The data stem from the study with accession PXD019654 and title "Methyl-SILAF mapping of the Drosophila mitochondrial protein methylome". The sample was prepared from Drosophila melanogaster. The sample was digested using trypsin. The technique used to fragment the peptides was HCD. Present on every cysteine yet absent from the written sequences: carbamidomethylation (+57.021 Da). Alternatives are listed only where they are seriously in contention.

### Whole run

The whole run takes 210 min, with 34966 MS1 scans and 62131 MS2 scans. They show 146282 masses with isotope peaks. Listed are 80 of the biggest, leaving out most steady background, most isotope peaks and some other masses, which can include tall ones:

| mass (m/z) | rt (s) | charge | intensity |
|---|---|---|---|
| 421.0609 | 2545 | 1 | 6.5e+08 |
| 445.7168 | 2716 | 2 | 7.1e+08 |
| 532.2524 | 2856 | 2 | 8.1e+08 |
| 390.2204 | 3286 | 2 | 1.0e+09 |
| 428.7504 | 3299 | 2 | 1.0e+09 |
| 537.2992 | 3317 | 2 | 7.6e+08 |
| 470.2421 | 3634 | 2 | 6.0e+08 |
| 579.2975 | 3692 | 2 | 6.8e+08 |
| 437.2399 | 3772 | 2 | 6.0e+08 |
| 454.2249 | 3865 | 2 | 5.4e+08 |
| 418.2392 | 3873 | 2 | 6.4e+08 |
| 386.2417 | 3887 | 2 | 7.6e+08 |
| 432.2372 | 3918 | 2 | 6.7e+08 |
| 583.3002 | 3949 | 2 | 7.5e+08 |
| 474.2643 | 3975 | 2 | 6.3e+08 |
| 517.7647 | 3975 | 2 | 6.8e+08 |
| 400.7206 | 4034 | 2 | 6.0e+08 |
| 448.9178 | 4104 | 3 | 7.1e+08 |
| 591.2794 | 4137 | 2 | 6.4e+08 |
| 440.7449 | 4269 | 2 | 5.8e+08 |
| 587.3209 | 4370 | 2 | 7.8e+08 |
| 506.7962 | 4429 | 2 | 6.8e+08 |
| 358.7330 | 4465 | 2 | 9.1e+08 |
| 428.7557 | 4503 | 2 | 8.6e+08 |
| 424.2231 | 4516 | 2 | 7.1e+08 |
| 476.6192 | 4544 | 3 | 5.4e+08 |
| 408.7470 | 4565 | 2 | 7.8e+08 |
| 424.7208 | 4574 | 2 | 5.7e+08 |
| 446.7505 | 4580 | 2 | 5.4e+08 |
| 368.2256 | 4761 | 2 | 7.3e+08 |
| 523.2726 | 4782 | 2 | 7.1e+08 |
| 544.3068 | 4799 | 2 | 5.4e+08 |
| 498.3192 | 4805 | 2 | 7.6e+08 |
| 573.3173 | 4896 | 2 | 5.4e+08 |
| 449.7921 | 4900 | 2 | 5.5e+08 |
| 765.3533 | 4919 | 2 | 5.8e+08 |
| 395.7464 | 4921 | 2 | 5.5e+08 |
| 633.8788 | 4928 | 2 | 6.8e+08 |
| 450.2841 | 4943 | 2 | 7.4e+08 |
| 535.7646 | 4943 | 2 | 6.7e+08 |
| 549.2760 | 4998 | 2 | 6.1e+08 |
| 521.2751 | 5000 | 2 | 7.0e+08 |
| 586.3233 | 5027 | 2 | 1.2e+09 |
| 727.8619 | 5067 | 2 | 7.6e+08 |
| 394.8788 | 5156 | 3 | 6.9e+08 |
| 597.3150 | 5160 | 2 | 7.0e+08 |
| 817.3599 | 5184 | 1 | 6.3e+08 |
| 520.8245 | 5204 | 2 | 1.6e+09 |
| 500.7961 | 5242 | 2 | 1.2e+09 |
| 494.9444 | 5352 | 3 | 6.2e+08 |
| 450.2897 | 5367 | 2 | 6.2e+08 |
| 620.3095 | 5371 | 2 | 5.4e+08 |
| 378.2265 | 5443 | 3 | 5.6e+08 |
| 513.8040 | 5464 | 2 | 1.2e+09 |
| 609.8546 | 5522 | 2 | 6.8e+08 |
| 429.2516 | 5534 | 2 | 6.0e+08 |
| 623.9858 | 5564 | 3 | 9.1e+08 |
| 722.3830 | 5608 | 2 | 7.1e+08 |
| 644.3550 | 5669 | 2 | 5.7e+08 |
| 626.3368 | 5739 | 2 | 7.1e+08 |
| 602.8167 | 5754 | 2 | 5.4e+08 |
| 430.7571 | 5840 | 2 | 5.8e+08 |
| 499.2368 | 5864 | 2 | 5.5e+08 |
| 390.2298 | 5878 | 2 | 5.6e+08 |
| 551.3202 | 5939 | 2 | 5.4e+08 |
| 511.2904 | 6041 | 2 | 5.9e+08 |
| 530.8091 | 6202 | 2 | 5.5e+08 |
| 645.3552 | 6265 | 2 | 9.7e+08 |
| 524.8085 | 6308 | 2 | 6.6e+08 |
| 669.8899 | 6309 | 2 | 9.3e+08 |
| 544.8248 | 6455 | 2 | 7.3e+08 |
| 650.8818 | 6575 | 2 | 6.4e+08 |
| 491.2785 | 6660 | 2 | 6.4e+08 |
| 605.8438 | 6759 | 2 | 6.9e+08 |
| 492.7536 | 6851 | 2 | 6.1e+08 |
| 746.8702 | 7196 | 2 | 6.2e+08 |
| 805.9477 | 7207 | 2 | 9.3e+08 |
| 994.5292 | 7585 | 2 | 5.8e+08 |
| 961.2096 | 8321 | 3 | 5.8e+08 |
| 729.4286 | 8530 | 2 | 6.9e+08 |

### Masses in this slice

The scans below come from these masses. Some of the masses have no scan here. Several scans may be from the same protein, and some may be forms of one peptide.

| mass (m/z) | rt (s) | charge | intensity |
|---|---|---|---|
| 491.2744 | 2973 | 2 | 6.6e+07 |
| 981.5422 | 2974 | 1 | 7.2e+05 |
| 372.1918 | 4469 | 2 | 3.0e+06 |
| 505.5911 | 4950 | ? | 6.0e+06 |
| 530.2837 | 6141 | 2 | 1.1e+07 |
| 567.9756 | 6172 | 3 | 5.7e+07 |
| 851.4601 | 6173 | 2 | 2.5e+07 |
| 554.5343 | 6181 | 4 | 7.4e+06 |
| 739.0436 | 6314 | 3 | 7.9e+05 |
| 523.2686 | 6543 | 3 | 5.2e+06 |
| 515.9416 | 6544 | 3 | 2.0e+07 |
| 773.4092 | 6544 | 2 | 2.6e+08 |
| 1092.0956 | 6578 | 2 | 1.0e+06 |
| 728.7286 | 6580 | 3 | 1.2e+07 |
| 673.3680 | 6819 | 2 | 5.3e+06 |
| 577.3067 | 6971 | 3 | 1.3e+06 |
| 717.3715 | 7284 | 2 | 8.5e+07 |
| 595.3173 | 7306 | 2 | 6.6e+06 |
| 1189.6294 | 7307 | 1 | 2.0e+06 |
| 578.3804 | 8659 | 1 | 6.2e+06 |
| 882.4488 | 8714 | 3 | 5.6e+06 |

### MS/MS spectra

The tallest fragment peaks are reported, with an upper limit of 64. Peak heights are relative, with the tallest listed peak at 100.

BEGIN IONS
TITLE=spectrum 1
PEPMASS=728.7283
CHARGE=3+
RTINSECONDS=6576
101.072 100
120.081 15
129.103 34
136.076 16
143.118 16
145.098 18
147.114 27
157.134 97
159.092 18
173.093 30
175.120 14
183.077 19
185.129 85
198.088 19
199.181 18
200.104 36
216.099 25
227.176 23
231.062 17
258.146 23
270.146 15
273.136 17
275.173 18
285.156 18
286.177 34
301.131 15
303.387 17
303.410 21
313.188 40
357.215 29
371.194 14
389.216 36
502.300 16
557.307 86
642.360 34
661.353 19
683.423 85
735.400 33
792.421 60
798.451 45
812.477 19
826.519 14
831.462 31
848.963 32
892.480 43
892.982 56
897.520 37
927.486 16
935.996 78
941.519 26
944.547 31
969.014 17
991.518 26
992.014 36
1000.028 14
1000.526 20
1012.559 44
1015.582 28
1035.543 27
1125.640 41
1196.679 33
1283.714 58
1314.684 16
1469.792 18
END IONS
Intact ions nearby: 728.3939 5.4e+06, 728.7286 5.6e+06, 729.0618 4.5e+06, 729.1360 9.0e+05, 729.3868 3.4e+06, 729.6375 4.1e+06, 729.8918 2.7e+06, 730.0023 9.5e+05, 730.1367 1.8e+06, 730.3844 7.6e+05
Sequence: IAQSSINWSALAERVPANQK as its M+1 isotope (0.99)
Annotated peaks:
147.114,y1
275.173,y2
389.216,y3
557.307,y5
812.477,y7
941.519,y8
1012.559,y9
1125.640,y10
1196.679,y11
1283.714,y12
642.360,y12 2+
1469.792,y13
735.400,y13 2+
792.421,y14 2+
848.963,y15 2+
892.480,y16 2+
935.996,y17 2+
1000.028,y18 2+
1035.543,y19 2+
185.129,b2
313.188,b3
129.103,y1-H2O
258.146,y2-NH3
927.486,y17-NH3 2+
991.518,y18-NH3 2+
157.134,a2
198.088,internal QS-H2O
200.104,internal AQ
216.099,internal QS
273.136,internal NW-CO
301.131,internal NW
101.072,Imm-Q
159.092,Imm-W
892.982,y16 2+ isotope
992.014,y18-NH3 2+ isotope
1000.526,y18 2+ isotope

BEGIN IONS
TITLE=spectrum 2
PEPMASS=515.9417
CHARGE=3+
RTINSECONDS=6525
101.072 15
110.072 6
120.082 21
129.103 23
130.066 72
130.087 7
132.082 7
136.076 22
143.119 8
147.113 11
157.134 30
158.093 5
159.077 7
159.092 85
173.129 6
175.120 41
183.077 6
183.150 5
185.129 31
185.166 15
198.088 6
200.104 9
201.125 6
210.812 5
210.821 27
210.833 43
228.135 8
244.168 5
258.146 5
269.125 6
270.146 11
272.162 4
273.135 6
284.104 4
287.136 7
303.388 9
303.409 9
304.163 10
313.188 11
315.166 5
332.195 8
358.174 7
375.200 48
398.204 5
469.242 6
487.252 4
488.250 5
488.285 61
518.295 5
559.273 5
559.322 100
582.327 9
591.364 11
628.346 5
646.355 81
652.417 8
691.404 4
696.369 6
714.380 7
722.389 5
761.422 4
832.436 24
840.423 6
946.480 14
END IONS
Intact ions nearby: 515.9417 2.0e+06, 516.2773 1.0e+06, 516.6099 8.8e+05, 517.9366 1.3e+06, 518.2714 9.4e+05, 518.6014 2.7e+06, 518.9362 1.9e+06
Sequence: IAQSSINWSALAER (0.99)
Annotated peaks:
175.120,y1
304.163,y2
375.200,y3
488.285,y4
559.322,y5
646.355,y6
832.436,y7
946.480,y8
185.129,b2
313.188,b3
487.252,b5
714.380,b7
158.093,y1-NH3
287.136,y2-NH3
358.174,y3-NH3
628.346,y6-H2O
315.166,y6-NH3 2+
469.242,b5-H2O
582.327,b6-H2O
696.369,b7-H2O
157.134,a2
159.077,internal SA
173.129,internal SI-CO
200.104,internal AQ
201.125,internal SI
228.135,internal IN
272.162,internal SAL
101.072,Imm-Q
159.092,Imm-W

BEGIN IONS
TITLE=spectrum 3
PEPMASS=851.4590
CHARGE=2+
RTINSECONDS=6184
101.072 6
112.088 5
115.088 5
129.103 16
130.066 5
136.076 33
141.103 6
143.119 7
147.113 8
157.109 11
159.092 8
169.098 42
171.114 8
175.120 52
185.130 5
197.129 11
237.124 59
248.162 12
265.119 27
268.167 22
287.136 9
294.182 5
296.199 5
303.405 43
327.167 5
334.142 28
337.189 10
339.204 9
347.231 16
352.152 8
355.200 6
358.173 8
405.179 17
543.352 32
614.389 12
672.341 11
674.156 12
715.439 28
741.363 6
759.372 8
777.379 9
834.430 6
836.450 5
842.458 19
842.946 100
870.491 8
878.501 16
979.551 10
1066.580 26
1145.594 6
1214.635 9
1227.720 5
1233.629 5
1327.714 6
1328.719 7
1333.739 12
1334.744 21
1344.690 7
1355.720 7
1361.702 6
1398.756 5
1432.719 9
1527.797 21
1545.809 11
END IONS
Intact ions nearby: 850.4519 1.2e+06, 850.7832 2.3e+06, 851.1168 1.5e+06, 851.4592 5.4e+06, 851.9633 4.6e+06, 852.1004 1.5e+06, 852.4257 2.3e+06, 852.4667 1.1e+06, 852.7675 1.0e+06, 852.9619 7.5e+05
Sequence: RIAQSSINWSALAER (0.99)
Annotated peaks:
175.120,y1
1233.629,y11
1432.719,y13
1545.809,y14
870.491,b8
1214.635,b11
1327.714,b12
1398.756,b13
1527.797,b14
157.109,y1-H2O
287.136,y2-NH3
358.173,y3-NH3
672.341,y12-H2O 2+
842.458,precursor-H2O 2+
842.946,precursor-NH3 2+
101.072,Imm-Q
112.088,Imm-R-NH3
159.092,Imm-W
1328.719,b12 isotope

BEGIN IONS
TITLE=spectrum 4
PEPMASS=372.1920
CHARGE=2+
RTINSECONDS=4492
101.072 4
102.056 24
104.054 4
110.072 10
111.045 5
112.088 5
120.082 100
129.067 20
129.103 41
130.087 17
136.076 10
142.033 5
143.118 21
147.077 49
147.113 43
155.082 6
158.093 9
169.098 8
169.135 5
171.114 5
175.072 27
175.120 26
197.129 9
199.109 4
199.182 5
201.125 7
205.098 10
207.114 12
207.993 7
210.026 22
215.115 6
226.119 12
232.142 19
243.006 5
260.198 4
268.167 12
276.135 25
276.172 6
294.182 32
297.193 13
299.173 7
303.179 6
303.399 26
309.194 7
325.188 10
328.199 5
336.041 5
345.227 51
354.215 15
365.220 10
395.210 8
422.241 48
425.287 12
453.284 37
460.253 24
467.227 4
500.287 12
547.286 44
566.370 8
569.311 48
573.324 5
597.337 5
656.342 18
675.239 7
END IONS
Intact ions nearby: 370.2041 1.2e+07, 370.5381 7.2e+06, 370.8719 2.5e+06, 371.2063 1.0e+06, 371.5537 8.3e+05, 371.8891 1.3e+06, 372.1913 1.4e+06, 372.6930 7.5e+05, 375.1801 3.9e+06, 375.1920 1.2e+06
Sequence: SSFGAFK (0.99)
Annotated peaks:
147.113,y1
294.182,y2
365.220,y3
422.241,y4
569.311,y5
656.342,y6
175.072,b2
129.103,y1-H2O
130.087,y1-NH3
276.172,y2-H2O
147.077,a2
276.135,internal FGA
120.082,Imm-F
Likely co-fragmented peptide: KGPAVLSNLGR, charge 3, m/z 371.23; its peaks: y1 175.120, y2 232.142, y3 345.227, b4 354.215, b5 453.284, b6 566.370

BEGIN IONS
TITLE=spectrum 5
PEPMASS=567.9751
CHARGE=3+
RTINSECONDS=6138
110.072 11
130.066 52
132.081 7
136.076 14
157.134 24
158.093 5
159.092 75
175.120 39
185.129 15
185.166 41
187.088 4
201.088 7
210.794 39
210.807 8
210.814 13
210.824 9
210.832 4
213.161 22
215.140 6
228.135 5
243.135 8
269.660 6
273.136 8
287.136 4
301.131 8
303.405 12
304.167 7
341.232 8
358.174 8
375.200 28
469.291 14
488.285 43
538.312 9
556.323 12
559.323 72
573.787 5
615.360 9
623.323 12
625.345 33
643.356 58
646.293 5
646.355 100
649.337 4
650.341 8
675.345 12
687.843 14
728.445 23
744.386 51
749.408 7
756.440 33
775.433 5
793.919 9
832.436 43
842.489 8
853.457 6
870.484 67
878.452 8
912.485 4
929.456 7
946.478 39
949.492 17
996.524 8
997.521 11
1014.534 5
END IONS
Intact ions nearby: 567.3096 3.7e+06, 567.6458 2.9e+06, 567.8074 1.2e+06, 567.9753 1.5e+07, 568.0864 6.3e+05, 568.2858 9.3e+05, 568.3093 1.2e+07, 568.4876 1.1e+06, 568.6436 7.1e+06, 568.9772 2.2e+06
Relative to scan 2, the neutral mass is about 156.10 Da heavier. The peaks in common include that scan's y1, y2, y3, y4, y5, y6, y7 and y8. Shifted by that mass: that scan's b2 to 341.232 (b3 here), b3 to 469.291 (b4 here), b5 to 643.356 (b6 here), b7 to 870.484 (b8 here).
Sequence: RIAQSSINWSALAER (0.99)
Annotated peaks:
175.120,y1
304.167,y2
375.200,y3
488.285,y4
559.323,y5
646.355,y6
832.436,y7
946.478,y8
341.232,b3
469.291,b4
556.323,b5
643.356,b6
756.440,b7
870.484,b8
158.093,y1-NH3
287.136,y2-NH3
358.174,y3-NH3
929.456,y8-NH3
538.312,b5-H2O
269.660,b5-H2O 2+
625.345,b6-H2O
853.457,b8-NH3
615.360,a6
728.445,a7
842.489,a8
157.134,internal IA-CO
185.129,internal IA
201.088,internal AE
228.135,internal IN
273.136,internal NW-CO
301.131,internal NW
159.092,Imm-W

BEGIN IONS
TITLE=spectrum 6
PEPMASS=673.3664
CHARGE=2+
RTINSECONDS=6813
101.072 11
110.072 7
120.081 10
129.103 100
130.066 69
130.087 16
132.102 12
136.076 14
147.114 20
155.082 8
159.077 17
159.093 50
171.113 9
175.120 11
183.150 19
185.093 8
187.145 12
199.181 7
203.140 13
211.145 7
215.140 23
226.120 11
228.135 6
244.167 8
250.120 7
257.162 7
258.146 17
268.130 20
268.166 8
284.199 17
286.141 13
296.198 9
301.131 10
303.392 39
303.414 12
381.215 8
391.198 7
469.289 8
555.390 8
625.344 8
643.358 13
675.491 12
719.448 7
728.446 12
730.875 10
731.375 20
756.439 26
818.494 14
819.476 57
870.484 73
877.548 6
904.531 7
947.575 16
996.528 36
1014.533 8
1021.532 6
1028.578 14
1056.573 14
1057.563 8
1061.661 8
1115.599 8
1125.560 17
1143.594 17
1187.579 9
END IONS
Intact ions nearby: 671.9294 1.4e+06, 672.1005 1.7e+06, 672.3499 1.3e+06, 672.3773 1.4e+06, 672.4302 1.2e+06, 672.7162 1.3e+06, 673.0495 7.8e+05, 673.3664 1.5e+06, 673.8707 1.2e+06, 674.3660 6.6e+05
Compared with scan 5, the neutral mass is about 356.19 Da lighter. Shared peaks include that scan's b4, b6, b7 and b8. Shifted by that mass: scan 5's y4 to 132.102 (y1 here), y5 to 203.140 (y2 here).
Sequence: RIAQSSINWSAL (0.99)
Annotated peaks:
132.102,y1
203.140,y2
469.289,b4
643.358,b6
756.439,b7
870.484,b8
1056.573,b9
1143.594,b10
625.344,b6-H2O
728.446,a7
1115.599,a10
101.072,Imm-Q
159.093,Imm-W

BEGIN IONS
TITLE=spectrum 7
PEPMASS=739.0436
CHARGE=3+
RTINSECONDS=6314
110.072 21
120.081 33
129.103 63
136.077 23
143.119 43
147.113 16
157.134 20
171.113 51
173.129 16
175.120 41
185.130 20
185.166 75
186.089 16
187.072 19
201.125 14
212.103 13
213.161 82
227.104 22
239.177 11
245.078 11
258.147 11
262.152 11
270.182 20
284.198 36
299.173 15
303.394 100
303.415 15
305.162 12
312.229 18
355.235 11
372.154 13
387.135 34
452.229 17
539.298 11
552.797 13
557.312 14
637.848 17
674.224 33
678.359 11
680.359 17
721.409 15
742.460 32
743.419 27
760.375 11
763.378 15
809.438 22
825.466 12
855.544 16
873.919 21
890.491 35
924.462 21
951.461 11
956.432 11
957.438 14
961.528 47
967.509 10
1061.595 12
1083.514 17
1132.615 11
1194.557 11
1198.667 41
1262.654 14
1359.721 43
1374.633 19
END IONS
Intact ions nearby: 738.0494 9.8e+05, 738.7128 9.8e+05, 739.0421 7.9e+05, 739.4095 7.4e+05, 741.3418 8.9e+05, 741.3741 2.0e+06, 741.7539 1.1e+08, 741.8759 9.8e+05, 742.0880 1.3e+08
Sequence: AVLANPECPPQIDWANYKK as its M+1 isotope (0.98)
Annotated peaks:
147.113,y1
809.438,y6
924.462,y7
1262.654,y10
1359.721,y11
680.359,y11 2+
760.375,y12 2+
171.113,b2
284.198,b3
355.235,b4
129.103,y1-H2O
143.119,a2
299.173,internal LAN
387.135,internal PEC
136.077,Imm-Y

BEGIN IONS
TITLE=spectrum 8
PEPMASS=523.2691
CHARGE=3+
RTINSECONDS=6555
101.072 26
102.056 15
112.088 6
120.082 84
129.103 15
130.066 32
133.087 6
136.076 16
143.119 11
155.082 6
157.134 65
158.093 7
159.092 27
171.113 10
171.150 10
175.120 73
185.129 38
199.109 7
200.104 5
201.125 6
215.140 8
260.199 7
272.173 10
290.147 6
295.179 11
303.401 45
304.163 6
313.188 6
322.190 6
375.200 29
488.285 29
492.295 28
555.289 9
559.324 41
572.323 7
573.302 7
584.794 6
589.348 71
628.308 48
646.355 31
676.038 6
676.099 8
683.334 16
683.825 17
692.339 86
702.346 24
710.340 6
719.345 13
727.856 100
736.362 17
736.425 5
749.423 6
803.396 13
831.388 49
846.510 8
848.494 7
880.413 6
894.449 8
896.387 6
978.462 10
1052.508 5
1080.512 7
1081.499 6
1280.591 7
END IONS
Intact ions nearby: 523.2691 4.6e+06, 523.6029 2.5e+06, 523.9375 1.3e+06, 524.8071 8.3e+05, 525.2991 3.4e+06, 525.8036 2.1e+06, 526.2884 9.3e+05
Sequence: no peptide assigned

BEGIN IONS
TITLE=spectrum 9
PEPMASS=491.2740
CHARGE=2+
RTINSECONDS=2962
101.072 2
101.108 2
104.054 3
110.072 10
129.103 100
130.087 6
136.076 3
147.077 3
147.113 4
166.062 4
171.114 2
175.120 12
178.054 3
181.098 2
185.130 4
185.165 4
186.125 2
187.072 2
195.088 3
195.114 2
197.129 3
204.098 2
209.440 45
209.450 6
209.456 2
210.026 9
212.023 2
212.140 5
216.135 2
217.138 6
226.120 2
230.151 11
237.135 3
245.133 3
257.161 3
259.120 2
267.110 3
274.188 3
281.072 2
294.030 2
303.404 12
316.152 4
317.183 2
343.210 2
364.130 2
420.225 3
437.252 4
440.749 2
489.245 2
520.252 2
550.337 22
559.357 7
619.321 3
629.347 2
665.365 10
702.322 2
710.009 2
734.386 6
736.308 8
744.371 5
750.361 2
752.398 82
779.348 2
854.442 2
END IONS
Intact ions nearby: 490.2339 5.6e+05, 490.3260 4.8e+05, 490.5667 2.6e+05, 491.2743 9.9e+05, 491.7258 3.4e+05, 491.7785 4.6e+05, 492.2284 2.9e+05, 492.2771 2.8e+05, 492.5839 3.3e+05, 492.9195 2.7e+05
Sequence: TKSDIYVR (0.99)
Annotated peaks:
175.120,y1
274.188,y2
437.252,y3
550.337,y4
665.365,y5
752.398,y6
440.749,y7 2+
230.151,b2
317.183,b3
257.161,y2-NH3
420.225,y3-NH3
734.386,y6-H2O
212.140,b2-H2O
316.152,internal SDI
101.108,Imm-K
136.076,Imm-Y

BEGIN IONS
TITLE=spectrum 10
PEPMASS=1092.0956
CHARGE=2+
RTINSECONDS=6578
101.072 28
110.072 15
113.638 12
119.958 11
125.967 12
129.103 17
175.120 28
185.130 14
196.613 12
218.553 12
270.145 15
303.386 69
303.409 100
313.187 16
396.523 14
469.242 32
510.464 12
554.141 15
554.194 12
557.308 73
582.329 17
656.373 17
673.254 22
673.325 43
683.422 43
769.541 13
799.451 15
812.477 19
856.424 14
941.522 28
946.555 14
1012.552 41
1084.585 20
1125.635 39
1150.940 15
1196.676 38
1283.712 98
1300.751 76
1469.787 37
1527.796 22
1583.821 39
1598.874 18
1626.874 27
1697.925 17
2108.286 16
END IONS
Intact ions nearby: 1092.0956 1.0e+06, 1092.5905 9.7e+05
Compared with scan 2, this peptide measures about 637.37 Da heavier. The peaks in common include that scan's b2 and b3. Moved by the same mass: scan 2's y1 to 812.477 (y7 here), y2 to 941.522 (y8 here), y3 to 1012.552 (y9 here), y4 to 1125.635 (y10 here), y5 to 1196.676 (y11 here).
Sequence: IAQSSINWSALAERVPANQK (0.90)
Annotated peaks:
557.308,y5
656.373,y6
812.477,y7
941.522,y8
1012.552,y9
1125.635,y10
1196.676,y11
1283.712,y12
1469.787,y13
1583.821,y14
185.130,b2
313.187,b3
1527.796,b14
1626.874,b15
129.103,y1-H2O
469.242,b5-H2O
582.329,b6-H2O
1598.874,a15
101.072,Imm-Q

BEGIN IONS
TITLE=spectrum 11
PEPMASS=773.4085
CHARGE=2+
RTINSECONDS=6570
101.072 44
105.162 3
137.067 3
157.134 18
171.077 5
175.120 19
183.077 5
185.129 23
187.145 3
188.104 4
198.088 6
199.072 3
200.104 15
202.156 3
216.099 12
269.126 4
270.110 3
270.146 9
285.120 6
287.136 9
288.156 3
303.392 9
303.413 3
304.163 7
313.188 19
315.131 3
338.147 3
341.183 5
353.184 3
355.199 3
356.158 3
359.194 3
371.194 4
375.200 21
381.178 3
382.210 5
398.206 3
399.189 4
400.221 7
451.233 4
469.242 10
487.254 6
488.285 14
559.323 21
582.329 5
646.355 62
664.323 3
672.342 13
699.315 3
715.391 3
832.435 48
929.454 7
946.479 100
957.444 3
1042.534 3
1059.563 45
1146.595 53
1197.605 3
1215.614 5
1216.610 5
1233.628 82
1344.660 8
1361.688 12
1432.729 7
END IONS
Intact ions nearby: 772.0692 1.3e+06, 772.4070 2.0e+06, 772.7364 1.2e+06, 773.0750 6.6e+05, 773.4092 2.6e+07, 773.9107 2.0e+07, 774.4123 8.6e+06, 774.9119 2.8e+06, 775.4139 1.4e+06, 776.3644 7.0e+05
The same neutral mass as scan 2, at another charge. Recurring here: scan 2's y1, y2, y3, y4, y5, y6, y7 and y8.
Sequence: IAQSSINWSALAER (0.99)
Annotated peaks:
175.120,y1
304.163,y2
375.200,y3
488.285,y4
559.323,y5
646.355,y6
832.435,y7
946.479,y8
1059.563,y9
1146.595,y10
1233.628,y11
1361.688,y12
1432.729,y13
185.129,b2
313.188,b3
400.221,b4
487.254,b5
287.136,y2-NH3
929.454,y8-NH3
1042.534,y9-NH3
1215.614,y11-H2O
1216.610,y11-NH3
1344.660,y12-NH3
672.342,y12-H2O 2+
382.210,b4-H2O
469.242,b5-H2O
582.329,b6-H2O
157.134,a2
188.104,internal QS-CO
198.088,internal QS-H2O
200.104,internal AQ
216.099,internal QS
270.146,internal SSI-H2O
288.156,internal SSI
101.072,Imm-Q

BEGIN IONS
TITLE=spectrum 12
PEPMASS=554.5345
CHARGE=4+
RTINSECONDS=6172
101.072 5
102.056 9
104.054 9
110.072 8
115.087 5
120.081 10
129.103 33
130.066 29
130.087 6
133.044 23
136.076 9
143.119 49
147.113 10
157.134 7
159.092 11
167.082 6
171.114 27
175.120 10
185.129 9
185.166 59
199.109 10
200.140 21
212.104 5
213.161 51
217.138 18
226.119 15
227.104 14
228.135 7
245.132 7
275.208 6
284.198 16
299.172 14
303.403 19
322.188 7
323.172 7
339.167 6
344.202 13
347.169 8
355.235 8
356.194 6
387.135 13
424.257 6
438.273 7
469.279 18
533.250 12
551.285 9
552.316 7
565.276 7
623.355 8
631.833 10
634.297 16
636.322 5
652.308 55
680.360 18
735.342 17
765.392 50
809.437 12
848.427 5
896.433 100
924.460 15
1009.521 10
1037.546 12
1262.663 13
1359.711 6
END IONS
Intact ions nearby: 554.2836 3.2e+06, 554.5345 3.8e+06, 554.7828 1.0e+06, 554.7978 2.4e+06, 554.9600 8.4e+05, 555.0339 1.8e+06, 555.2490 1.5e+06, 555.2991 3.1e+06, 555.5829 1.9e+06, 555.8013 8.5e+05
Sequence: AVLANPECPPQIDWANYKK as its M+1 isotope (0.99)
Annotated peaks:
147.113,y1
275.208,y2
438.273,y3
552.316,y4
623.355,y5
809.437,y6
924.460,y7
1037.546,y8
1262.663,y10
631.833,y10 2+
1359.711,y11
680.360,y11 2+
171.114,b2
284.198,b3
355.235,b4
469.279,b5
129.103,y1-H2O
130.087,y1-NH3
143.119,a2
299.172,internal LAN
323.172,internal PPQ
387.135,internal PEC
551.285,internal PPQID
101.072,Imm-Q
102.056,Imm-E
133.044,Imm-C(cam)
136.076,Imm-Y
159.092,Imm-W

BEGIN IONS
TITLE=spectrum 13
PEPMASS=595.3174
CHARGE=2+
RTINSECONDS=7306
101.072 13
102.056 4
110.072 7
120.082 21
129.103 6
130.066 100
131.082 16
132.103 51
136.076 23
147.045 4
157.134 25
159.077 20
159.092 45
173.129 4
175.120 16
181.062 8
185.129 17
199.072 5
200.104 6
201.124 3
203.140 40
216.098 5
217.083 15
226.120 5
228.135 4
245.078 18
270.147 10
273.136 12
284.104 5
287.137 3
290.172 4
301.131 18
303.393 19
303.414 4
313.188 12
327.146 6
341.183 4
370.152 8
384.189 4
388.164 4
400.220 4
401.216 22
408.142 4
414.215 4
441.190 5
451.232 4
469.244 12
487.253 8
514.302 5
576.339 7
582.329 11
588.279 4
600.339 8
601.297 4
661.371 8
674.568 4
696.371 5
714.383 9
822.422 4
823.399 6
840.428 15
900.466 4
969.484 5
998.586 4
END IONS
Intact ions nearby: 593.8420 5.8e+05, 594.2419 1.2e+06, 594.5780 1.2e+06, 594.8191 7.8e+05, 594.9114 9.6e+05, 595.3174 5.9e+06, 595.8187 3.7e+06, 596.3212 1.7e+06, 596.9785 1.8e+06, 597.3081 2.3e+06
Against scan 6, the neutral mass is about 156.10 Da lighter. Shared peaks include scan 6's y1 and y2. Shifted by that mass: that scan's b4 to 313.188 (b3 here), b6 to 487.253 (b5 here), b7 to 600.339 (b6 here), b8 to 714.383 (b7 here), b9 to 900.466 (b8 here).
Sequence: IAQSSINWSAL (0.99)
Annotated peaks:
132.103,y1
203.140,y2
290.172,y3
185.129,b2
313.188,b3
400.220,b4
487.253,b5
600.339,b6
714.383,b7
900.466,b8
469.244,b5-H2O
582.329,b6-H2O
696.371,b7-H2O
969.484,b9-H2O
157.134,a2
287.137,internal AQS
370.152,internal NWS-H2O
388.164,internal NWS
414.215,internal INW
101.072,Imm-Q
159.092,Imm-W

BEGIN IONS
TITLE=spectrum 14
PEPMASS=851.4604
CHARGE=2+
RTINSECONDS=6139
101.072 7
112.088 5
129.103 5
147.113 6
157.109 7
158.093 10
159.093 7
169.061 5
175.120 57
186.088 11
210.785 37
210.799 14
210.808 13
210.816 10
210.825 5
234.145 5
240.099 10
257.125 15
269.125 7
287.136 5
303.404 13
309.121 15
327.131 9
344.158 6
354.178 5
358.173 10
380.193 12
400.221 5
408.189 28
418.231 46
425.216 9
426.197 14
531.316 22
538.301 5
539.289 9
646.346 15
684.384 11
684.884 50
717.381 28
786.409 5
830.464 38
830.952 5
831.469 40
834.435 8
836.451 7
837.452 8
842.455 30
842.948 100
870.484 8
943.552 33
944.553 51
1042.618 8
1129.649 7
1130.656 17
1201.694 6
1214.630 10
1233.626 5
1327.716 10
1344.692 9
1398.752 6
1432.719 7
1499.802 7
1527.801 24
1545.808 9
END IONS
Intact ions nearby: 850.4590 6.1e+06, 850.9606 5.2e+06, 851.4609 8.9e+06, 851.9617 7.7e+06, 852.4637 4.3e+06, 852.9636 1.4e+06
Same precursor as scan 3. Recurring here: that scan's b11, b12, b13, b14, y1, y11, y13 and y14.
Sequence: RIAQSSINWSALAER (0.99)
Annotated peaks:
175.120,y1
1233.626,y11
1432.719,y13
1545.808,y14
870.484,b8
1214.630,b11
1327.716,b12
1398.752,b13
1527.801,b14
157.109,y1-H2O
158.093,y1-NH3
287.136,y2-NH3
358.173,y3-NH3
1499.802,a14
842.455,precursor-H2O 2+
842.948,precursor-NH3 2+
400.221,internal IAQS
101.072,Imm-Q
112.088,Imm-R-NH3
159.093,Imm-W

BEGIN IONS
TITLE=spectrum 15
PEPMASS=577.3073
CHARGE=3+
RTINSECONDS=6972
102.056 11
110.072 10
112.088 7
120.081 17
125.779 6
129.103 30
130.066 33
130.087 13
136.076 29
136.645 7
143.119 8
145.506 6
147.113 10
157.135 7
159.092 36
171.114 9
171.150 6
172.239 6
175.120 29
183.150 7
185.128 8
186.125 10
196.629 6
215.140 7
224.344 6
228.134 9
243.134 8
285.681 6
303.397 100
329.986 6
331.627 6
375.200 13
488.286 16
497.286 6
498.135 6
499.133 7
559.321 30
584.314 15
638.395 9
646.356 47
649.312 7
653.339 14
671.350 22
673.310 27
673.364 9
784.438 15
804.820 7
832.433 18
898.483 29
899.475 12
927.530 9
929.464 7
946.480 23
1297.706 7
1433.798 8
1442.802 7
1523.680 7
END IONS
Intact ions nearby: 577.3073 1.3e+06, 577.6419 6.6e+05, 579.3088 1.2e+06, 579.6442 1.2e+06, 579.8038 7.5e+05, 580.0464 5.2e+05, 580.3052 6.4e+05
Compared with scan 5, this peptide measures about 28.00 Da heavier. The peaks in common include scan 5's y1, y3, y4, y5, y6, y7 and y8. Moved by the same mass: scan 5's b4 to 497.286, b5 to 584.314, b6 to 671.350, b7 to 784.438, b8 to 898.483.
Sequence: (+27.99)-RIAQSSINWSALAER (0.80)
Annotated peaks:
175.120,y1
375.200,y3
488.286,y4
559.321,y5
646.356,y6
832.433,y7
946.480,y8
497.286,b4
584.314,b5
671.350,b6
784.438,b7
898.483,b8
653.339,b6-H2O
102.056,Imm-E
112.088,Imm-R-NH3
159.092,Imm-W

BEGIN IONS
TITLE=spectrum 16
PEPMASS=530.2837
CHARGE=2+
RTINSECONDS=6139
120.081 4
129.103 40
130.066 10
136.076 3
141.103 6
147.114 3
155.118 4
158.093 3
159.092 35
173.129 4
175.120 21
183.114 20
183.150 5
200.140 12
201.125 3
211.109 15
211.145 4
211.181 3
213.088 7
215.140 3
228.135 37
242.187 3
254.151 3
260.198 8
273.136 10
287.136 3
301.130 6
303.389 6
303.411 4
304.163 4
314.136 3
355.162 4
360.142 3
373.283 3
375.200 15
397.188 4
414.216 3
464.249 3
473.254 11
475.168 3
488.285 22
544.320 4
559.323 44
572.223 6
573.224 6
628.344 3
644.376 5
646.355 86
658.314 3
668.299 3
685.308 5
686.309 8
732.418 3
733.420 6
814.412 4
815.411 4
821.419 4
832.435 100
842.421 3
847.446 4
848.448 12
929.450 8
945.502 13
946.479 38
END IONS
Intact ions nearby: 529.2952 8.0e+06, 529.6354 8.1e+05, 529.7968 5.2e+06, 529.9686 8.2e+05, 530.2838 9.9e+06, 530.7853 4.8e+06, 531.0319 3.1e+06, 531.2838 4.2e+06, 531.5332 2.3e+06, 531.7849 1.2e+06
Compared with scan 11, the neutral mass is about 486.25 Da lighter. The peaks in common include that scan's y1, y2, y3, y4, y5, y6, y7 and y8.
Sequence: INWSALAER (0.99)
Annotated peaks:
175.120,y1
304.163,y2
375.200,y3
488.285,y4
559.323,y5
646.355,y6
832.435,y7
946.479,y8
228.135,b2
414.216,b3
158.093,y1-NH3
287.136,y2-NH3
628.344,y6-H2O
815.411,y7-NH3
929.450,y8-NH3
211.109,b2-NH3
397.188,b3-NH3
200.140,a2
273.136,internal NW-CO
301.130,internal NW
159.092,Imm-W

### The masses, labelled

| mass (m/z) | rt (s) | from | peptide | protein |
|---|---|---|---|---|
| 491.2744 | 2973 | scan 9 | TKSDIYVR | ATPsynD |
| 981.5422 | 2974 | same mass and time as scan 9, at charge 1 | TKSDIYVR | ATPsynD |
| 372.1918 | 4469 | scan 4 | SSFGAFK | ATPsynD |
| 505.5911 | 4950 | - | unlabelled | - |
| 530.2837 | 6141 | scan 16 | INWSALAER | ATPsynD |
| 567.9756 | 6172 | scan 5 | RIAQSSINWSALAER | ATPsynD |
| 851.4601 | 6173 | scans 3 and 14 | RIAQSSINWSALAER | ATPsynD |
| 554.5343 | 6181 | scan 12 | AVLANPECPPQIDWANYKK as its M+1 isotope | ATPsynD |
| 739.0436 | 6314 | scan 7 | AVLANPECPPQIDWANYKK as its M+1 isotope | ATPsynD |
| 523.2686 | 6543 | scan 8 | unlabelled | - |
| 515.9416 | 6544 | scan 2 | IAQSSINWSALAER | ATPsynD |
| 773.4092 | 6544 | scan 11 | IAQSSINWSALAER | ATPsynD |
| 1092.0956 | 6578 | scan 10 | IAQSSINWSALAERVPANQK | ATPsynD |
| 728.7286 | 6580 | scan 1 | IAQSSINWSALAERVPANQK as its M+1 isotope | ATPsynD |
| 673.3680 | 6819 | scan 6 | RIAQSSINWSAL | ATPsynD |
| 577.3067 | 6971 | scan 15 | (+27.99)-RIAQSSINWSALAER (uncertain) | ATPsynD, if the peptide is right |
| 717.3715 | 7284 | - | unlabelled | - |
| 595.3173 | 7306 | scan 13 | IAQSSINWSAL | ATPsynD |
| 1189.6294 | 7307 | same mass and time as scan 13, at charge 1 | IAQSSINWSAL | ATPsynD |
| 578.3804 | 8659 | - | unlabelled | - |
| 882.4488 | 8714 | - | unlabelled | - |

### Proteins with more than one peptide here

- Scans 1, 2, 3, 4, 5, 6, 7, 9, 10, 11, 12, 13, 14 and 16: 9 peptides of ATP synthase subunit d, mitochondrial (ATPsynD, Q24251). These scans cover residues 5-59 of its 178 residues. Scan 15 may belong here too.